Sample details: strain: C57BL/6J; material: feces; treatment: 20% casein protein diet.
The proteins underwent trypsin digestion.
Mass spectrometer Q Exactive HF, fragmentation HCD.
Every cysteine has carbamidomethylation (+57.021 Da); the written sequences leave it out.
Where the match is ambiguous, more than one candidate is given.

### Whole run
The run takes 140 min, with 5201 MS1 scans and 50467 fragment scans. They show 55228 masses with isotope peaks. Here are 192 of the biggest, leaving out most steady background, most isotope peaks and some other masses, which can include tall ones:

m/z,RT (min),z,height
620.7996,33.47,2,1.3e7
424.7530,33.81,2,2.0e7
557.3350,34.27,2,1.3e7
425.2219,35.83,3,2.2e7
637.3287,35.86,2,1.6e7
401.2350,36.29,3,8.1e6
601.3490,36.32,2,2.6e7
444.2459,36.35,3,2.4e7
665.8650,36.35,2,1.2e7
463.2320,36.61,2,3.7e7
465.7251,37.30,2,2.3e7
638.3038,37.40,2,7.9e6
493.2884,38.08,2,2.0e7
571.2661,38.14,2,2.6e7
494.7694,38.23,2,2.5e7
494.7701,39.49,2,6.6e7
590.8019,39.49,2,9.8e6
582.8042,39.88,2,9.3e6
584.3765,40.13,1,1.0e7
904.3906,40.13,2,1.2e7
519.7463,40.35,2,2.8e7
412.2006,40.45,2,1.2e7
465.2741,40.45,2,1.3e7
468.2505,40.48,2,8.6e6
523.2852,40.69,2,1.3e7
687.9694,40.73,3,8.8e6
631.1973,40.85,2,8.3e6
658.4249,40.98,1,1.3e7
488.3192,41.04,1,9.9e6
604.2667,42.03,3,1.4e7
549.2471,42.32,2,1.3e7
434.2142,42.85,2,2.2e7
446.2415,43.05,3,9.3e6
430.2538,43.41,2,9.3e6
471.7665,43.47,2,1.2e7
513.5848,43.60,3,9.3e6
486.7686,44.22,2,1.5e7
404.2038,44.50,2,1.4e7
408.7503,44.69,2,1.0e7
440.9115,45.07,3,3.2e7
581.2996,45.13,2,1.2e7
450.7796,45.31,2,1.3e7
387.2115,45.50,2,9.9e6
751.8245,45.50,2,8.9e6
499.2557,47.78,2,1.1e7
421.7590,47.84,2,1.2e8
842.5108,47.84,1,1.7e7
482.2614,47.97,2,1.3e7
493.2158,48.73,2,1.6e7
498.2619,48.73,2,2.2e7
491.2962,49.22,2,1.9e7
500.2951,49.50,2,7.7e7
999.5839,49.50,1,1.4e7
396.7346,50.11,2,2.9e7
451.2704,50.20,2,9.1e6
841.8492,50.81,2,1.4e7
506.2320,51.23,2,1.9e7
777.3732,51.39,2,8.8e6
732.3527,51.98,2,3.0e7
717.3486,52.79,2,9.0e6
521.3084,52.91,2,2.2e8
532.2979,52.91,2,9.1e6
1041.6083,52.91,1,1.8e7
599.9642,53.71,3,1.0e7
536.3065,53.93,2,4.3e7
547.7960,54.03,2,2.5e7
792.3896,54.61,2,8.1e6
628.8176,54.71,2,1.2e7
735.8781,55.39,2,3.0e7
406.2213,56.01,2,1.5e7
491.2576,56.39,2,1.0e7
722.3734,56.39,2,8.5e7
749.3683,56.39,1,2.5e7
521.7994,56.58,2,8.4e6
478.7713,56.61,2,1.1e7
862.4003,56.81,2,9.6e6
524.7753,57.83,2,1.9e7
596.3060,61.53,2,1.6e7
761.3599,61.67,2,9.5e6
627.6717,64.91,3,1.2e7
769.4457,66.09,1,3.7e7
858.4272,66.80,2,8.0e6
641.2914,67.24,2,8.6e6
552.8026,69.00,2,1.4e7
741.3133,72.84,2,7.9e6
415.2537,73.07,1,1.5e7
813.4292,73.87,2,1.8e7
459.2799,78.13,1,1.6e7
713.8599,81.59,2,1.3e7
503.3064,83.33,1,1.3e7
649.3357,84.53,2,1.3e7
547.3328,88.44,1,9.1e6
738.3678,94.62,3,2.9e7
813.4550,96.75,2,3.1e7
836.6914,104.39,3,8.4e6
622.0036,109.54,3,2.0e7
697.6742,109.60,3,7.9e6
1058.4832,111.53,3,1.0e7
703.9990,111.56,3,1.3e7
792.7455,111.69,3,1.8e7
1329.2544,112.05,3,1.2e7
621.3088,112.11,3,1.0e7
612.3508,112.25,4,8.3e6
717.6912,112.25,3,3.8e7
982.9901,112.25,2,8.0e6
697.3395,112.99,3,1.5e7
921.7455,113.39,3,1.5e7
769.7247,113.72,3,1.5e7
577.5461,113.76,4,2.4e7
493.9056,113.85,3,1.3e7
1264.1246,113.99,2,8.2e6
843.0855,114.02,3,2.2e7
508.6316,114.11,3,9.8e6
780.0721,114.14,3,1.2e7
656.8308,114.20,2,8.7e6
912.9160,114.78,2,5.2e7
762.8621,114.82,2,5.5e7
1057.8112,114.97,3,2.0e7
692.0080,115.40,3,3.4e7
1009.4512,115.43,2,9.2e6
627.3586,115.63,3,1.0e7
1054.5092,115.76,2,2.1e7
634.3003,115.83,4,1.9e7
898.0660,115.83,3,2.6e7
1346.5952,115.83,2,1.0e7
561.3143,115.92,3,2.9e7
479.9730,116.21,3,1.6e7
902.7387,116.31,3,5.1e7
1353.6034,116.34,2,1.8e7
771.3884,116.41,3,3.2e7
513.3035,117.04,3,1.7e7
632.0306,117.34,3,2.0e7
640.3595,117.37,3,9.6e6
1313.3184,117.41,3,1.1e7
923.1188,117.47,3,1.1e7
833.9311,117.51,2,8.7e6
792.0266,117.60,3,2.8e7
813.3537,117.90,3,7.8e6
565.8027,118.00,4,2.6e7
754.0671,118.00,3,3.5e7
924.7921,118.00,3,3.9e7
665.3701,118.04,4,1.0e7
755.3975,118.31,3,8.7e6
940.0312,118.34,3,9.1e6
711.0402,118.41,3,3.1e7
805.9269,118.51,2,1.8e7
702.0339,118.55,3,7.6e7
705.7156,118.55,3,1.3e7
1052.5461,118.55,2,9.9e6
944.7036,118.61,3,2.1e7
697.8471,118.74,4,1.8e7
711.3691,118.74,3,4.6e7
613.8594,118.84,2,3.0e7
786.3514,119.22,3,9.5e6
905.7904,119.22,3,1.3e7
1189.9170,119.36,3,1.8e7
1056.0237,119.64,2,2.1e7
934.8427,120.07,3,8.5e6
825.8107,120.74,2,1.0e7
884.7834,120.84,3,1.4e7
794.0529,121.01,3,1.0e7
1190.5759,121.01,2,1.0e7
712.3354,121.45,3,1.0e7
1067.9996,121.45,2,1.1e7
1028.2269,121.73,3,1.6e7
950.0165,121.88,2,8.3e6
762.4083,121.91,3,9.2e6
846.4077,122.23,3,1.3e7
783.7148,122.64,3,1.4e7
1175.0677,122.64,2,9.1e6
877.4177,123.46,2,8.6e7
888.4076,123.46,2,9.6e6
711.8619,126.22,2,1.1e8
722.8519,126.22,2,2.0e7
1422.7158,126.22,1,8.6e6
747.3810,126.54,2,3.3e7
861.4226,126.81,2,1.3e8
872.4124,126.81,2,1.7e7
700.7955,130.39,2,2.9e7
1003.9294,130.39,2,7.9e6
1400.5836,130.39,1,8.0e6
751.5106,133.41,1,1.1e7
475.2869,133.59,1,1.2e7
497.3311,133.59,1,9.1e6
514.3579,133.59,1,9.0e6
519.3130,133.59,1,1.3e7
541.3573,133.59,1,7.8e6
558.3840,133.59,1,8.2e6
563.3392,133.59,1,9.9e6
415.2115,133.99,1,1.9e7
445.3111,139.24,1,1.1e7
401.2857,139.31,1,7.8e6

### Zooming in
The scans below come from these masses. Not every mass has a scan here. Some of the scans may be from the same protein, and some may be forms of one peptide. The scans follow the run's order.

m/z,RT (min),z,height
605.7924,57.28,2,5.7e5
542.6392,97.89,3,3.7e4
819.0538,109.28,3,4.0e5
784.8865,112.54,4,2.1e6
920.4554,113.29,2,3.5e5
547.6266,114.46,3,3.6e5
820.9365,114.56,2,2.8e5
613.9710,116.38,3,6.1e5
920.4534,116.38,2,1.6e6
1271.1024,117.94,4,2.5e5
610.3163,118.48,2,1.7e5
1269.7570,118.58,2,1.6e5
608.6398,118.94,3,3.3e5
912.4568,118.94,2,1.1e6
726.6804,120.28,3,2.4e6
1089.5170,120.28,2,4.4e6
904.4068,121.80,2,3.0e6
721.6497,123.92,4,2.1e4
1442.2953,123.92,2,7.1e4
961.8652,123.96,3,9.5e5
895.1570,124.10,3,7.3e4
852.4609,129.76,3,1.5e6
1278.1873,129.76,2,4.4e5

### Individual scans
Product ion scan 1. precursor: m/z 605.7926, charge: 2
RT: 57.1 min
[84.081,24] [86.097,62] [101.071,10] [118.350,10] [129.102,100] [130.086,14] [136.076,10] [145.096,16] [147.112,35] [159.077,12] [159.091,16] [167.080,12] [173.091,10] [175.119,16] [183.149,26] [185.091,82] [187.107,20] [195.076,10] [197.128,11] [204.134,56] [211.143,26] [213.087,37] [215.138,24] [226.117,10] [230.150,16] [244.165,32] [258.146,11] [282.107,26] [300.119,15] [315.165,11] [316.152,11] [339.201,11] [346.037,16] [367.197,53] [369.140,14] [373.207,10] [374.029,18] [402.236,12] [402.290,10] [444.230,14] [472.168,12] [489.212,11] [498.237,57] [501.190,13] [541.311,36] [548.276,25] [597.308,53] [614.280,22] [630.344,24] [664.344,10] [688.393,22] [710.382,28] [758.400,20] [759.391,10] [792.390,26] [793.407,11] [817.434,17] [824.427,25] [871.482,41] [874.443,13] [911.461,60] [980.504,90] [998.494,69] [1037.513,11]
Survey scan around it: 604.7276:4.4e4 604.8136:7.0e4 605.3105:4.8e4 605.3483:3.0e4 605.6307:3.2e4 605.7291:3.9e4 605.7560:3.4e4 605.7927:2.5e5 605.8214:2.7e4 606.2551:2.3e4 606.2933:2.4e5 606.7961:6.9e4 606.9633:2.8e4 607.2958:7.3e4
Annotation: [(147.11, "y1 +K"), (204.13, "y2 +G"), (367.20, "y3 +Y"), (498.24, "y4 +M"), (597.31, "y5 +V"), (710.38, "y6 +I"), (824.43, "y7 +N"), (911.46, "y8 +S"), (998.49, "y9 +S"), (548.28, "y10²⁺ +P"), (213.09, "b2 +DP"), (300.12, "b3 +S"), (501.19, "b5 +SN"), (614.28, "b6 +I"), (129.10, "y1-H2O"), (130.09, "y1-NH3"), (187.11, "y2-NH3"), (195.08, "b2-H2O"), (282.11, "b3-H2O"), (369.14, "b4-H2O"), (185.09, "a2"), (315.17, "int SNI"), (84.08, "imm. K-NH3"), (86.10, "imm. L/I"), (136.08, "imm. Y")]
ID: DPSSNIVMYGK [firm, 99%]
Source protein: EP1 (Lypd8l, Q6YI28, Mus musculus)

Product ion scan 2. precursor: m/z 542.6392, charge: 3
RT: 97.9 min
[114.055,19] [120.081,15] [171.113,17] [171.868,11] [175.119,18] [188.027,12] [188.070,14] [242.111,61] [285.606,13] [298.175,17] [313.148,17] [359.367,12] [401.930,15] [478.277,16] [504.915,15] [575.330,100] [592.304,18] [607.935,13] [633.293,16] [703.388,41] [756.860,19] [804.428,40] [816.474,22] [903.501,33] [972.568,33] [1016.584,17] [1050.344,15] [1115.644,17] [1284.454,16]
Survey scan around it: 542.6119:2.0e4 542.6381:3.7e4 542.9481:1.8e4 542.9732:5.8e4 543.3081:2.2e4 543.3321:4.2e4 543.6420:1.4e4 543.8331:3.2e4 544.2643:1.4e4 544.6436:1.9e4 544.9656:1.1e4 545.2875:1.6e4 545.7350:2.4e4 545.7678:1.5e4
Annotation: [(175.12, "y1 +R"), (478.28, "y4 +GFV"), (575.33, "y5 +P"), (703.39, "y6 +Q"), (804.43, "y7 +T"), (903.50, "y8 +V"), (1016.58, "y9 +I"), (1115.64, "y10 +V"), (114.06, "b1 +(ac)-A"), (242.11, "b2 +Q"), (313.15, "b3 +A"), (592.30, "b6-H2O"), (298.18, "int PTV"), (120.08, "imm. F")]
ID: (ac)-AQAPTVIVTQPGFVR [firm, 99%]
Source protein: Placenta-specific gene 8 protein (Plac8, Q9JI48, Mus musculus)

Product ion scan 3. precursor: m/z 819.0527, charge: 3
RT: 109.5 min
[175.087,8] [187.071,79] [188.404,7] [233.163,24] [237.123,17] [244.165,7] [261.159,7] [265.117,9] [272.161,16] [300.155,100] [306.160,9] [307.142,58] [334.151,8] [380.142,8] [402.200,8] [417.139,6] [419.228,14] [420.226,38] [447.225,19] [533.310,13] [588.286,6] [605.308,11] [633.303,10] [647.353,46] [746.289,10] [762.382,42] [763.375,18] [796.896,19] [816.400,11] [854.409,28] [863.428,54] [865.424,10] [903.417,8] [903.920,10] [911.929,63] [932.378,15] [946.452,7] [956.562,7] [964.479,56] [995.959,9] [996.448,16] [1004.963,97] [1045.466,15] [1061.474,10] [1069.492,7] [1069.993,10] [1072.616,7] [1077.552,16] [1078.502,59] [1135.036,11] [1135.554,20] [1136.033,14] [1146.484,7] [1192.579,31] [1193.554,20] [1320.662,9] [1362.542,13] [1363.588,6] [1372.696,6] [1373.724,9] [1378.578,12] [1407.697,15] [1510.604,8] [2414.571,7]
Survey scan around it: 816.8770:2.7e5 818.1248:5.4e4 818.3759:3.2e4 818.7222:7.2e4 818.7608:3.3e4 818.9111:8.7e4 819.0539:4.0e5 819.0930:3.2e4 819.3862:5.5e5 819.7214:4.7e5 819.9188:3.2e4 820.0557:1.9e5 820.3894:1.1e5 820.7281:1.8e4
Annotation: none made
ID: no confident match

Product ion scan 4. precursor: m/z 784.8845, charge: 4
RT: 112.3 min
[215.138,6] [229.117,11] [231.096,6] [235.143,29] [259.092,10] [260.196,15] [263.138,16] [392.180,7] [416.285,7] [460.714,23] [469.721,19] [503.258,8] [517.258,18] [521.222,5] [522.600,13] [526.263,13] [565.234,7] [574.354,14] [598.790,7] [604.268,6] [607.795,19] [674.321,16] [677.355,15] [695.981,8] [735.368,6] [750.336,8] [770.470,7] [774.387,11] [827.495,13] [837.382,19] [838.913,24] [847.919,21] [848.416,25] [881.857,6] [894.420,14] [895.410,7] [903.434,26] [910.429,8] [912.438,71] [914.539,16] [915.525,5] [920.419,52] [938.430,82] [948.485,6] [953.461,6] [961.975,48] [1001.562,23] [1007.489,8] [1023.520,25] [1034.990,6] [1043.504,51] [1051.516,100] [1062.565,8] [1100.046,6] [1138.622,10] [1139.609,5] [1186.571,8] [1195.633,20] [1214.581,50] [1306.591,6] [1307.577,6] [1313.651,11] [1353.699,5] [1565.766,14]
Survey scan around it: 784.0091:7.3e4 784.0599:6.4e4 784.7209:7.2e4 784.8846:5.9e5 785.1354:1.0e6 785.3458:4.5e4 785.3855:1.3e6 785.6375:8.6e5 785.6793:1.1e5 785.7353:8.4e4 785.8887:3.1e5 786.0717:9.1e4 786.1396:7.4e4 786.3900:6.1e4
Annotation: [(260.20, "y2 +IK"), (416.29, "y4 +GV"), (574.35, "y6 +SA"), (770.47, "y8 +PV"), (827.50, "y9 +G"), (914.54, "y10 +S"), (1001.56, "y11 +S"), (1138.62, "y12 +H"), (1195.63, "y13 +G"), (1353.70, "y15 +SA"), (677.36, "y15²⁺"), (1565.77, "y17 +PD"), (522.60, "y17³⁺"), (847.92, "y18²⁺ +E"), (912.44, "y19²⁺ +E"), (961.98, "y20²⁺ +V"), (1043.50, "y21²⁺ +Y"), (1100.05, "y22²⁺ +I"), (674.32, "b6"), (837.38, "b7 +Y"), (938.43, "b8 +T"), (469.72, "b8²⁺"), (1051.52, "b9 +I"), (526.26, "b9²⁺"), (1214.58, "b10 +Y"), (607.80, "b10²⁺"), (1313.65, "b11 +V"), (774.39, "y17-H2O²⁺"), (838.91, "y18-H2O²⁺"), (903.43, "y19-H2O²⁺"), (953.46, "y20-NH3²⁺"), (1034.99, "y21-NH3²⁺"), (920.42, "b8-H2O"), (460.71, "b8-H2O²⁺"), (517.26, "b9-H2O²⁺"), (598.79, "b10-H2O²⁺"), (1023.52, "a9"), (215.14, "int TI"), (229.12, "int VE"), (231.10, "int EE-CO"), (235.14, "int YV-CO"), (259.09, "int EE"), (263.14, "int YV"), (392.18, "int YVE"), (521.22, "int YVEE"), (565.23, "int PDSAGH"), (848.42, "y18²⁺+i")]
ID: ADRPSFYTIYVEEPDSAGHSSGPVSAGVIK [firm, 99%]
Source protein: Ectonucleotide pyrophosphatase/phosphodiesterase family member 3 (Enpp3, Q6DYE8, Mus musculus)

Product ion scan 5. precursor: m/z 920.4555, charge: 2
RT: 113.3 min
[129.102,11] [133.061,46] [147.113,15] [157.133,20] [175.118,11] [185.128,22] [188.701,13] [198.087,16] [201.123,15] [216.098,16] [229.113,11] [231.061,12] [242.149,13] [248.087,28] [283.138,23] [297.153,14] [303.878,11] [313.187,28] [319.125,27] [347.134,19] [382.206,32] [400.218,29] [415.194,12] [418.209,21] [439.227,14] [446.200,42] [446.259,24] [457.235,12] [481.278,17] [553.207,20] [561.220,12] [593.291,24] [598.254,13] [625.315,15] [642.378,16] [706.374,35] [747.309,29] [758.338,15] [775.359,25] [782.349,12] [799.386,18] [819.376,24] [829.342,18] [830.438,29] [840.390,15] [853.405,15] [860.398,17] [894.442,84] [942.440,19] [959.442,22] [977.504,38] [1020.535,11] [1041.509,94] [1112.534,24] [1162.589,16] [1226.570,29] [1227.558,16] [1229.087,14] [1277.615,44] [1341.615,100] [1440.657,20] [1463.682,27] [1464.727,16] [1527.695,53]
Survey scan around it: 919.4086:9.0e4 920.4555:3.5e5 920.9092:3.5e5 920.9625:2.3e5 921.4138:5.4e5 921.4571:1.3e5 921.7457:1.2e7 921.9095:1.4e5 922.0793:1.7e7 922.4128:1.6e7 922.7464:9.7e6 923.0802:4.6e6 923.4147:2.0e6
Annotation: [(147.11, "y1 +K"), (446.26, "y4 +EGL"), (593.29, "y5 +M(ox)"), (706.37, "y6 +L"), (894.44, "y8 +GM"), (1041.51, "y9 +F"), (1112.53, "y10 +A"), (1226.57, "y11 +N"), (1341.62, "y12 +D"), (1527.70, "y14 +SV"), (185.13, "b2 +AL"), (313.19, "b3 +Q"), (400.22, "b4 +S"), (799.39, "b8"), (129.10, "y1-H2O"), (642.38, "y6-CH4SO"), (830.44, "y8-CH4SO"), (977.50, "y9-CH4SO"), (1162.59, "y11-CH4SO"), (1277.62, "y12-CH4SO"), (819.38, "y15-H2O²⁺"), (382.21, "b4-H2O"), (481.28, "b5-H2O"), (157.13, "a2"), (198.09, "int QS-H2O"), (216.10, "int QS"), (242.15, "int LQ")]
ID: ALQSVDNAFGMLM(ox)EGLK [firm, 99%]
Source protein: Ectonucleotide pyrophosphatase/phosphodiesterase family member 3 (Enpp3, Q6DYE8, Mus musculus)

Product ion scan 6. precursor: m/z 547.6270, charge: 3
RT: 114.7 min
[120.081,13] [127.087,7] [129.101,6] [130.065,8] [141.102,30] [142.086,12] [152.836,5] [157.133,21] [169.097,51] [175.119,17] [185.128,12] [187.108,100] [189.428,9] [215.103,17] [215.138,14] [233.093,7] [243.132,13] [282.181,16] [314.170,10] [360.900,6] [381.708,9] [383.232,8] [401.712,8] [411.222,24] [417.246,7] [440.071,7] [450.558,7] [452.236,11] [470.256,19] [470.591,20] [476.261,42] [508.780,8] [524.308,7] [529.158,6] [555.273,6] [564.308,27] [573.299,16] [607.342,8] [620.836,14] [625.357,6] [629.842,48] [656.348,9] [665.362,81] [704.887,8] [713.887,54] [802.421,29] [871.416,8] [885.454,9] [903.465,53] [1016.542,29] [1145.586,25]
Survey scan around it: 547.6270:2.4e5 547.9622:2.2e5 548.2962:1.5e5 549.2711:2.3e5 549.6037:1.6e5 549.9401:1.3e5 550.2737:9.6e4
Annotation: [(175.12, "y1 +R"), (417.25, "y3 +LE"), (564.31, "y4 +F"), (665.36, "y5 +T"), (802.42, "y6 +H"), (401.71, "y6²⁺"), (903.47, "y7 +T"), (452.24, "y7²⁺"), (1016.54, "y8 +I"), (508.78, "y8²⁺"), (1145.59, "y9 +E"), (573.30, "y9²⁺"), (629.84, "y10²⁺ +L"), (713.89, "y12²⁺ +PA"), (476.26, "y12³⁺"), (215.10, "b2 +DV"), (885.45, "y7-H2O"), (620.84, "y10-H2O²⁺"), (656.35, "y11-H2O²⁺"), (704.89, "y12-H2O²⁺"), (187.11, "a2"), (141.10, "int PA-CO"), (157.13, "int AL-CO"), (169.10, "int PA"), (185.13, "int AL"), (215.14, "int IT"), (243.13, "int LE"), (282.18, "int PAL"), (314.17, "int ALE"), (411.22, "int PALE"), (524.31, "int PALEI"), (625.36, "int PALEIT"), (120.08, "imm. F")]
ID: DVPALEITHTFLER [firm, 99%]
Source protein: Amine oxidase [flavin-containing] A (Maoa, Q64133, Mus musculus)

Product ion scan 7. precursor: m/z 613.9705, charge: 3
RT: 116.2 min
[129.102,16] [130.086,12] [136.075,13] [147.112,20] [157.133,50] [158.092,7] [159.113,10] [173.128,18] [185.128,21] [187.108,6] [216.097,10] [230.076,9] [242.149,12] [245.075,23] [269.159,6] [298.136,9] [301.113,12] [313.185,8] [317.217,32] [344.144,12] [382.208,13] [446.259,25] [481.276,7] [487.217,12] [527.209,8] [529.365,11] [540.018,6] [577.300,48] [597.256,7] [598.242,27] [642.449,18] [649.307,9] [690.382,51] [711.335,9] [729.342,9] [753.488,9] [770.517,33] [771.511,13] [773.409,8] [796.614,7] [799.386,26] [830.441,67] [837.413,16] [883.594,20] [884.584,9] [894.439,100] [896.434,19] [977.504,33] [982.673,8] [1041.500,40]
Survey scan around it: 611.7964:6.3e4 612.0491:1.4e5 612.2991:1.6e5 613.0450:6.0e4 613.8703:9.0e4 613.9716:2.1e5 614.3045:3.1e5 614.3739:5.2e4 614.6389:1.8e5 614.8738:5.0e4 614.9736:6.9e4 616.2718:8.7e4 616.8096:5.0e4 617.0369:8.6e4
Same neutral mass as scan 5, in a different charge state, but 3 min later. A modification may sit on another residue here, which would move the fragments between the two sites. Shared peaks include that scan's b2, b3, b8, y1, y4, y8 and y9.
Annotation: [(147.11, "y1 +K"), (317.22, "y3 +GL"), (159.11, "y3²⁺"), (446.26, "y4 +E"), (577.30, "y5 +M"), (690.38, "y6 +L"), (837.41, "y7 +M(ox)"), (894.44, "y8 +G"), (1041.50, "y9 +F"), (185.13, "b2 +AL"), (313.19, "b3 +Q"), (799.39, "b8"), (129.10, "y1-H2O"), (130.09, "y1-NH3"), (830.44, "y8-CH4SO"), (977.50, "y9-CH4SO"), (382.21, "b4-H2O"), (481.28, "b5-H2O"), (157.13, "a2"), (187.11, "int SV"), (216.10, "int QS"), (230.08, "int DN"), (242.15, "int LQ"), (301.11, "int DNA")]
ID: ALQSVDNAFGM(ox)LMEGLK [firm, 99%]
Source protein: Ectonucleotide pyrophosphatase/phosphodiesterase family member 3 (Enpp3, Q6DYE8, Mus musculus)

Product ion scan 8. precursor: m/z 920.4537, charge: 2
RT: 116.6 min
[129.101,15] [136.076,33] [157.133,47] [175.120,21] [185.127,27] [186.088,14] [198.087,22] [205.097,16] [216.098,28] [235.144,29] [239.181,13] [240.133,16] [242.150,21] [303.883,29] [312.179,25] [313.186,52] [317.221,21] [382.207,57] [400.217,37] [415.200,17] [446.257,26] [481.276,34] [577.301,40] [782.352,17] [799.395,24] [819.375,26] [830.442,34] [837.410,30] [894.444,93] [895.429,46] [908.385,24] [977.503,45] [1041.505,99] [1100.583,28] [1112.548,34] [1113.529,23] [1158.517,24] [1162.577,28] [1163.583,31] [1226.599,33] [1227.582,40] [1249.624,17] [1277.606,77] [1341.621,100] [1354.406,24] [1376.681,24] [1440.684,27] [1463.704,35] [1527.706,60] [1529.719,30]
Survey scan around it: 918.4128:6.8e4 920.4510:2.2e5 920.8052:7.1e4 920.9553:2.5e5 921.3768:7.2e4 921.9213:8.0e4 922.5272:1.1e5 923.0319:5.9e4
The same neutral mass as scan 7, in a different charge state and at about the same time. Recurring here: that scan's b3, b8, y3, y4, y5, y7, y8 and y9.
Annotation: [(317.22, "y3 +GLK"), (446.26, "y4 +E"), (577.30, "y5 +M"), (837.41, "y7 +M(ox)L"), (894.44, "y8 +G"), (1041.51, "y9 +F"), (1112.55, "y10 +A"), (1226.60, "y11 +N"), (1341.62, "y12 +D"), (1440.68, "y13 +V"), (1527.71, "y14 +S"), (185.13, "b2 +AL"), (313.19, "b3 +Q"), (400.22, "b4 +S"), (799.40, "b8"), (129.10, "y1-H2O"), (830.44, "y8-CH4SO"), (1376.68, "y13-CH4SO"), (819.38, "y15-H2O²⁺"), (382.21, "b4-H2O"), (481.28, "b5-H2O"), (157.13, "a2"), (186.09, "int NA"), (198.09, "int QS-H2O"), (205.10, "int FG"), (216.10, "int QS"), (242.15, "int LQ")]
ID: ALQSVDNAFGM(ox)LMEGLK [good, 95%]
Source protein: Ectonucleotide pyrophosphatase/phosphodiesterase family member 3 (Enpp3, Q6DYE8, Mus musculus)

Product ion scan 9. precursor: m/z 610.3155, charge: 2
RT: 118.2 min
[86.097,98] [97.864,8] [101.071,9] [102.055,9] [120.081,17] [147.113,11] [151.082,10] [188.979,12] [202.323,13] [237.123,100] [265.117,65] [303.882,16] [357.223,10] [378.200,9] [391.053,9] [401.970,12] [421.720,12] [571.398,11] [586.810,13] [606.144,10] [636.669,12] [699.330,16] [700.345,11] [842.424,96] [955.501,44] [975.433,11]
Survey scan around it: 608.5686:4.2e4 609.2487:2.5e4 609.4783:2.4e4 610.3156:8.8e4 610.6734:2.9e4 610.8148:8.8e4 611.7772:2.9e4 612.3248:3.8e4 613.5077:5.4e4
Annotation: [(842.42, "y7"), (955.50, "y8 +L"), (265.12, "b2 +TY"), (378.20, "b3 +L"), (975.43, "b8"), (237.12, "a2"), (86.10, "imm. L/I"), (120.08, "imm. F")]
ID: TYLPTFETII plus a sodium ion in place of a proton (+21.982 Da), site not determined [tentative, 40%]; or anything else [tentative, 60%]
Source protein: Ectonucleotide pyrophosphatase/phosphodiesterase family member 3 (Enpp3, Q6DYE8, Mus musculus), if the peptide is right

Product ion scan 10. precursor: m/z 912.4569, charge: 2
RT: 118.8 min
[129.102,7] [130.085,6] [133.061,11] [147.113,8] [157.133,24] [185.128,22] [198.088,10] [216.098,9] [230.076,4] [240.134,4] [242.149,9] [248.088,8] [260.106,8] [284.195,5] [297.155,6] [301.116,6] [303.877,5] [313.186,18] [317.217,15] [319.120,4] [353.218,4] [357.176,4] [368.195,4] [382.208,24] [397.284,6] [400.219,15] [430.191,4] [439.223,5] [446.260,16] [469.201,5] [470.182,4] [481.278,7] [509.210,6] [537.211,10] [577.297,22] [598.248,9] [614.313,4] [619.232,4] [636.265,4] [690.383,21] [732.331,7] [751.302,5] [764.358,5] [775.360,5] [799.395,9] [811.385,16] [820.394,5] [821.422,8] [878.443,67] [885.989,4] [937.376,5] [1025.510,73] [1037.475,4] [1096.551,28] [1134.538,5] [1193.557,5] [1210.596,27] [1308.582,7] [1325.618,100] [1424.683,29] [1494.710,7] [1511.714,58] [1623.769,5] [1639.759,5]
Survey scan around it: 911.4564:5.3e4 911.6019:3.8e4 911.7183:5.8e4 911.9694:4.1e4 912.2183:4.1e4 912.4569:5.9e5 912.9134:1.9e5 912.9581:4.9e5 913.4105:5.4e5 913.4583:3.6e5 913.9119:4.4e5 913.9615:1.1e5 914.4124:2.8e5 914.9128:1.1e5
Compared with scan 7, this peptide measures about 15.99 Da lighter. Recurring here: scan 7's b2, b3, b8, y1, y3, y4, y5 and y6. Moved by the same mass: that scan's y7 to 821.42, y8 to 878.44, y9 to 1025.51.
Annotation: [(147.11, "y1 +K"), (317.22, "y3 +GL"), (446.26, "y4 +E"), (577.30, "y5 +M"), (690.38, "y6 +L"), (821.42, "y7 +M"), (878.44, "y8 +G"), (1025.51, "y9 +F"), (1096.55, "y10 +A"), (1210.60, "y11 +N"), (1325.62, "y12 +D"), (1424.68, "y13 +V"), (1511.71, "y14 +S"), (1639.76, "y15 +Q"), (820.39, "y15²⁺"), (185.13, "b2 +AL"), (313.19, "b3 +Q"), (400.22, "b4 +S"), (614.31, "b6 +VD"), (799.40, "b8 +NA"), (129.10, "y1-H2O"), (130.09, "y1-NH3"), (1193.56, "y11-NH3"), (1308.58, "y12-NH3"), (811.39, "y15-H2O²⁺"), (382.21, "b4-H2O"), (481.28, "b5-H2O"), (157.13, "a2"), (198.09, "int QS-H2O"), (216.10, "int QS"), (230.08, "int DN"), (242.15, "int LQ"), (301.12, "int DNA"), (430.19, "int QSVD")]
ID: ALQSVDNAFGMLMEGLK [firm, 99%]
Source protein: Ectonucleotide pyrophosphatase/phosphodiesterase family member 3 (Enpp3, Q6DYE8, Mus musculus)

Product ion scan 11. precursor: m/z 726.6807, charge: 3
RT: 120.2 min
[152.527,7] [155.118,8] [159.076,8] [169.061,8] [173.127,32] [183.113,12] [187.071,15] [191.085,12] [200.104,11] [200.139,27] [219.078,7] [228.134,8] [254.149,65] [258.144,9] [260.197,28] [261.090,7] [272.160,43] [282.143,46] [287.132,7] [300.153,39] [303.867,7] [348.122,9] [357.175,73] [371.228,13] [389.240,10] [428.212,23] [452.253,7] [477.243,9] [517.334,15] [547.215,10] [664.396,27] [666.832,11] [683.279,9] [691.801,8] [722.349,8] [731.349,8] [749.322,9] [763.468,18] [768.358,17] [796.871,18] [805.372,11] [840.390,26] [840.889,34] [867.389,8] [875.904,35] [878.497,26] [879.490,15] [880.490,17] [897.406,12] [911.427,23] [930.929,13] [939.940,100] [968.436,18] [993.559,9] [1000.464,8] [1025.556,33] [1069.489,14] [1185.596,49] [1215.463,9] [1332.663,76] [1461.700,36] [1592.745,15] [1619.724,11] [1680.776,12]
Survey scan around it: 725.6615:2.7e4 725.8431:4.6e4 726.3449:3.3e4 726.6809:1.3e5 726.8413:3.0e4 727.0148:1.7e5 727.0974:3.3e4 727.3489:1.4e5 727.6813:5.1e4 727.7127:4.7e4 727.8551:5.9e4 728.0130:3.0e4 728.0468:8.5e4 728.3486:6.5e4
Annotation: [(260.20, "y2 +LK"), (389.24, "y3 +E"), (517.33, "y4 +K"), (664.40, "y5 +F"), (763.47, "y6 +V"), (878.50, "y7 +D"), (1025.56, "y8 +F"), (1185.60, "y9 +C"), (1332.66, "y10 +F"), (666.83, "y10²⁺"), (1461.70, "y11 +E"), (731.35, "y11²⁺"), (1592.75, "y12 +M"), (796.87, "y12²⁺"), (840.39, "y13²⁺ +S"), (875.90, "y14²⁺ +A"), (911.43, "y15²⁺ +A"), (939.94, "y16²⁺ +G"), (187.07, "b2 +(ac)-GS"), (300.15, "b3 +I"), (357.18, "b4 +G"), (428.21, "b5 +A"), (371.23, "y3-H2O"), (722.35, "y11-H2O²⁺"), (867.39, "y14-NH3²⁺"), (930.93, "y16-H2O²⁺"), (169.06, "b2-H2O"), (282.14, "b3-H2O"), (159.08, "a2"), (272.16, "a3"), (191.09, "int SM-CO"), (200.10, "int GAA"), (219.08, "int SM"), (258.14, "int KE"), (261.09, "int ME"), (287.13, "int GAAS"), (348.12, "int SME"), (840.89, "y13²⁺+i")]
ID: (ac)-GSIGAASMEFCFDVFKELK [firm, 99%]
Source protein: Ovalbumin (SERPINB14, P01012, Gallus gallus)

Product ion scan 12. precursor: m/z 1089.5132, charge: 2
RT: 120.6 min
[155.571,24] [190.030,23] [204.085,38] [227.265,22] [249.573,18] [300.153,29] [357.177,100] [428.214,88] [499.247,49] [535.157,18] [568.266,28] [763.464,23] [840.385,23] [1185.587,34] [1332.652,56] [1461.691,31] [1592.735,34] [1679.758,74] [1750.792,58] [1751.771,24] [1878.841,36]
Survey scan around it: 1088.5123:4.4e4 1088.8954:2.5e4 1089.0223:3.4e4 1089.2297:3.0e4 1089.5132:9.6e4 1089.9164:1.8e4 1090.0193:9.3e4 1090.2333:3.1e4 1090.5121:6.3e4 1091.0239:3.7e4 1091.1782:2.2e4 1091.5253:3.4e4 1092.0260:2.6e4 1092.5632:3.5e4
The same neutral mass as scan 11, in a different charge state and at about the same time. Shared peaks include that scan's b4, b5, y6, y9, y10, y11, y12 and y13²⁺.
Annotation: [(763.46, "y6"), (1185.59, "y9 +CFD"), (1332.65, "y10 +F"), (1461.69, "y11 +E"), (1592.74, "y12 +M"), (1679.76, "y13 +S"), (840.39, "y13²⁺"), (1750.79, "y14 +A"), (1878.84, "y16 +GA"), (300.15, "b3 +(ac)-GSI"), (357.18, "b4 +G"), (428.21, "b5 +A"), (499.25, "b6 +A"), (568.27, "b7-H2O")]
ID: (ac)-GSIGAASMEFCFDVFKELK [firm, 99%]
Source protein: Ovalbumin (SERPINB14, P01012, Gallus gallus)

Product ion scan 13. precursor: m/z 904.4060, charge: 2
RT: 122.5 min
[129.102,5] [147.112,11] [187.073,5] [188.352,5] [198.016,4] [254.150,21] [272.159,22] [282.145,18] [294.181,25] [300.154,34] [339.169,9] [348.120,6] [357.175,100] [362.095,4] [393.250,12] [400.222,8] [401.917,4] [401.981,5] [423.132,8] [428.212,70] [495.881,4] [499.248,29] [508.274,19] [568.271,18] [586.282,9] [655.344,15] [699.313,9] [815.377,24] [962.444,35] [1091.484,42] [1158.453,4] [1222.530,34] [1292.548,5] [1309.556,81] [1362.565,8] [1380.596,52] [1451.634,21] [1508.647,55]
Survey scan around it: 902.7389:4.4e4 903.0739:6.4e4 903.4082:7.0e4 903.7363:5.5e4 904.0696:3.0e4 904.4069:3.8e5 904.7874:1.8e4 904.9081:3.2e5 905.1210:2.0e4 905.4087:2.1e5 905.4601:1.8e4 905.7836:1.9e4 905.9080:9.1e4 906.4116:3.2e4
Relative to scan 12, this peptide measures about 370.21 Da lighter. The peaks in common include scan 12's b3, b4, b5 and b6. Moved by the same mass: that scan's y6 to 393.25 (y3 here), y9 to 815.38 (y6 here), y10 to 962.44 (y7 here), y11 to 1091.48 (y8 here), y12 to 1222.53 (y9 here).
Annotation: [(147.11, "y1 +K"), (294.18, "y2 +F"), (393.25, "y3 +V"), (508.27, "y4 +D"), (655.34, "y5 +F"), (815.38, "y6 +C"), (962.44, "y7 +F"), (1091.48, "y8 +E"), (1222.53, "y9 +M"), (1309.56, "y10 +S"), (1380.60, "y11 +A"), (1451.63, "y12 +A"), (1508.65, "y13 +G"), (187.07, "b2 +(ac)-GS"), (300.15, "b3 +I"), (357.18, "b4 +G"), (428.21, "b5 +A"), (499.25, "b6 +A"), (586.28, "b7 +S"), (129.10, "y1-H2O"), (1292.55, "y10-NH3"), (1362.57, "y11-H2O"), (282.15, "b3-H2O"), (339.17, "b4-H2O"), (568.27, "b7-H2O"), (699.31, "b8-H2O"), (272.16, "a3"), (348.12, "int SME"), (423.13, "int CFD")]
ID: (ac)-GSIGAASMEFCFDVFK [firm, 99%]
Source protein: Ovalbumin (SERPINB14, P01012, Gallus gallus)

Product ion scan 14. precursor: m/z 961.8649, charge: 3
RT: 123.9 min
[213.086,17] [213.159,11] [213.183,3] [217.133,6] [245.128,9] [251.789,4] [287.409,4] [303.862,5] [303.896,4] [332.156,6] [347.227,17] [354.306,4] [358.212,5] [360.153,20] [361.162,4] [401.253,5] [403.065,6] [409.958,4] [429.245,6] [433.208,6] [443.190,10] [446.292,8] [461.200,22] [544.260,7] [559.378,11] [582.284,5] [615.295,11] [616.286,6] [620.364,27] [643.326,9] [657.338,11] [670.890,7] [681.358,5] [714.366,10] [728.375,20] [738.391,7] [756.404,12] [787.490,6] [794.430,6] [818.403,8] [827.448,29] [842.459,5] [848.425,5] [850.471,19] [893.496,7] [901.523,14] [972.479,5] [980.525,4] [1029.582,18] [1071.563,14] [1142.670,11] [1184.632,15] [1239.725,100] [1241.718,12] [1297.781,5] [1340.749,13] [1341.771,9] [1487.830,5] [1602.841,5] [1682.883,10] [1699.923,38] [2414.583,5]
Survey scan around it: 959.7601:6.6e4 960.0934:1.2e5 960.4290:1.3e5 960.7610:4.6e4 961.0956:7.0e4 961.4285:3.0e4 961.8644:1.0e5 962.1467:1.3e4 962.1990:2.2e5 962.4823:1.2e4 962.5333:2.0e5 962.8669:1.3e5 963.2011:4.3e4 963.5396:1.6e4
Annotation: [(347.23, "y3 +SLK"), (446.29, "y4 +V"), (559.38, "y5 +L"), (787.49, "y7 +EV"), (901.52, "y8 +N"), (1029.58, "y9 +Q"), (1142.67, "y10 +L"), (1239.73, "y11 +P"), (620.36, "y11²⁺"), (1340.75, "y12 +T"), (670.89, "y12²⁺"), (1487.83, "y13 +F"), (1602.84, "y14 +D"), (1699.92, "y15 +P"), (850.47, "y15²⁺"), (980.53, "y17²⁺ +FI"), (213.16, "b2 +VL"), (643.33, "b6"), (756.40, "b7 +I"), (827.45, "b8 +A"), (1071.56, "b10 +PF"), (1184.63, "b11 +I"), (1682.88, "y15-NH3"), (738.39, "b7-H2O"), (213.09, "int PD"), (217.13, "int PF-CO"), (245.13, "int PF"), (358.21, "int PFI"), (360.15, "int PDF"), (429.25, "int IAPF"), (461.20, "int PDFT"), (582.28, "int PLQNE")]
ID: VLVDTDIAPFIPDFTPLQNEVLVSLK [firm, 99%]
Source protein: Protein LEG1 homolog (Leg1, Q8C6C9, Mus musculus)

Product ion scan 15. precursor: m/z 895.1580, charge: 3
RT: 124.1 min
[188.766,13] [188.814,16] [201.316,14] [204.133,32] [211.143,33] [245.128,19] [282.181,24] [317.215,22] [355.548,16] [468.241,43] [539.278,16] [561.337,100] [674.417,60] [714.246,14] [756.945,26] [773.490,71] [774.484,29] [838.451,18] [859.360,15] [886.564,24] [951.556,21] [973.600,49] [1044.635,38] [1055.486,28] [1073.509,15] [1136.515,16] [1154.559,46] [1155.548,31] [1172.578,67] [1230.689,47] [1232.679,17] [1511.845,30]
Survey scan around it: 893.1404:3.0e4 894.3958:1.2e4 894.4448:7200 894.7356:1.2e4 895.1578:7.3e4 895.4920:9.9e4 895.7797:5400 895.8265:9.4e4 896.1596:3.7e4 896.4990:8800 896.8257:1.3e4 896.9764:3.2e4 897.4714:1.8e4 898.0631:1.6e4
Annotation: [(204.13, "y2 +GK"), (317.22, "y3 +I"), (561.34, "y5 +PF"), (674.42, "y6 +L"), (773.49, "y7 +V"), (886.56, "y8 +L"), (973.60, "y9 +S"), (1044.64, "y10 +A"), (1230.69, "y12 +GE"), (1511.85, "y15 +PLA"), (859.36, "b9"), (1073.51, "b11 +LT"), (1172.58, "b12 +V"), (1055.49, "b11-H2O"), (1154.56, "b12-H2O"), (1155.55, "b12-NH3"), (211.14, "int PL"), (245.13, "int PF"), (282.18, "int PLA"), (468.24, "int PLAGE"), (539.28, "int PLAGEA")]
ID: LSSNGN(deam)GIDLTVPLAGEASLVLPFIGK [tentative, 45%]; or LSSN(deam)GNGIDLTVPLAGEASLVLPFIGK [tentative, 40%]
Source protein: BPI fold-containing family A member 2 (Bpifa2, P07743, Mus musculus)

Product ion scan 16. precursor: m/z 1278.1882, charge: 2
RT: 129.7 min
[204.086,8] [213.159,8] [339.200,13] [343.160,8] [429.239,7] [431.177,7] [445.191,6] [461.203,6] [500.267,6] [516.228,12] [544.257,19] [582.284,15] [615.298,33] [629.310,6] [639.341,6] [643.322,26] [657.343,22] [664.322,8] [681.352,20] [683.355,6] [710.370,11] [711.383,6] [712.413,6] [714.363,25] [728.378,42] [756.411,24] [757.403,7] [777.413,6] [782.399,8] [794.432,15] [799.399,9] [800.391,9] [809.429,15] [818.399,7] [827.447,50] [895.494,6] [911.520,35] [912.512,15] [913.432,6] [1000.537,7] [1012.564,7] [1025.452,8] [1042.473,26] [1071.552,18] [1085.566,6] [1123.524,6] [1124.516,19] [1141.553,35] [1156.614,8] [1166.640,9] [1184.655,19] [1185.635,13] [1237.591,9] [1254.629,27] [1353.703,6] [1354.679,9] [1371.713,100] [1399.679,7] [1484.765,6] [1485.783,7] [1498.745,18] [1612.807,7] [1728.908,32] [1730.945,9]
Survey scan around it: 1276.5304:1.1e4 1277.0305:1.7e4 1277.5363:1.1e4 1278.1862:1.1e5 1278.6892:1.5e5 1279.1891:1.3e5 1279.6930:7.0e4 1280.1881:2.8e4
Compared with scan 14, this peptide measures about 328.21 Da lighter. Recurring here: that scan's b2, b6, b7, b8, b10 and b11. Shifted by that mass: that scan's y11 to 911.52 (y8 here), y15 to 1371.71 (y12 here).
Annotation: [(911.52, "y8"), (1012.56, "y9 +T"), (1371.71, "y12 +PDF"), (1728.91, "y15 +PFI"), (213.16, "b2 +VL"), (643.32, "b6"), (756.41, "b7 +I"), (827.45, "b8 +A"), (1071.55, "b10 +PF"), (1184.66, "b11 +I"), (1353.70, "y12-H2O"), (1354.68, "y12-NH3"), (809.43, "b8-H2O"), (1166.64, "b11-H2O"), (339.20, "int PLQ"), (343.16, "int NEV"), (431.18, "int VDTD"), (445.19, "int DTDI"), (461.20, "int PDFT"), (582.28, "int PLQNE"), (681.35, "int PLQNEV")]
ID: VLVDTDIAPFIPDFTPLQNEVLV [good, 90%]
Source protein: Protein LEG1 homolog (Leg1, Q8C6C9, Mus musculus)

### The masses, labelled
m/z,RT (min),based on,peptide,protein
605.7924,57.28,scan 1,DPSSNIVMYGK,Lypd8l
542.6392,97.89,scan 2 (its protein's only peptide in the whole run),(ac)-AQAPTVIVTQPGFVR,Plac8 (rests on one peptide)
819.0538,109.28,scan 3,unknown,-
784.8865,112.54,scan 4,ADRPSFYTIYVEEPDSAGHSSGPVSAGVIK,Enpp3
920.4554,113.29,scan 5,ALQSVDNAFGMLM(ox)EGLK,Enpp3
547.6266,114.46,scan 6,DVPALEITHTFLER,Maoa
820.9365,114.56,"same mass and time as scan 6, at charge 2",DVPALEITHTFLER,Maoa
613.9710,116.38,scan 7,ALQSVDNAFGM(ox)LMEGLK,Enpp3
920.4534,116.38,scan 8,ALQSVDNAFGM(ox)LMEGLK,Enpp3
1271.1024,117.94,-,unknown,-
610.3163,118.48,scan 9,"TYLPTFETII plus a sodium ion in place of a proton (+21.982 Da), site not determined (only a guess)","Enpp3, if the peptide is right"
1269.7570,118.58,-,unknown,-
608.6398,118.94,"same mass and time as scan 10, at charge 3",ALQSVDNAFGMLMEGLK,Enpp3
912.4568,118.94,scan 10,ALQSVDNAFGMLMEGLK,Enpp3
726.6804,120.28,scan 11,(ac)-GSIGAASMEFCFDVFKELK,SERPINB14
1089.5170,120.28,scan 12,(ac)-GSIGAASMEFCFDVFKELK,SERPINB14
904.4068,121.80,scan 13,(ac)-GSIGAASMEFCFDVFK,SERPINB14
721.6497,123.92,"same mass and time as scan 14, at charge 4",VLVDTDIAPFIPDFTPLQNEVLVSLK,Leg1
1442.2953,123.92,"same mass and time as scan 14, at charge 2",VLVDTDIAPFIPDFTPLQNEVLVSLK,Leg1
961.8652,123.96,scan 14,VLVDTDIAPFIPDFTPLQNEVLVSLK,Leg1
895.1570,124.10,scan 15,LSSNGN(deam)GIDLTVPLAGEASLVLPFIGK (uncertain),Bpifa2
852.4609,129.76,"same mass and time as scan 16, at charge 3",VLVDTDIAPFIPDFTPLQNEVLV,Leg1
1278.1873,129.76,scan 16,VLVDTDIAPFIPDFTPLQNEVLV,Leg1

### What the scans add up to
- Scans 4, 5, 7, 8 and 10: 2 peptides of Ectonucleotide pyrophosphatase/phosphodiesterase family member 3 (Enpp3, Q6DYE8, Mus musculus). These scans cover residues 311-357 of its 874 residues. Scan 9 may belong here too.
- Scans 11, 12 and 13: 2 peptides of Ovalbumin (SERPINB14, P01012, Gallus gallus). These scans cover residues 2-20 of its 386 residues.
- Scans 14 and 16: 2 peptides of Protein LEG1 homolog (Leg1, Q8C6C9, Mus musculus). These scans cover residues 270-295 of its 337 residues.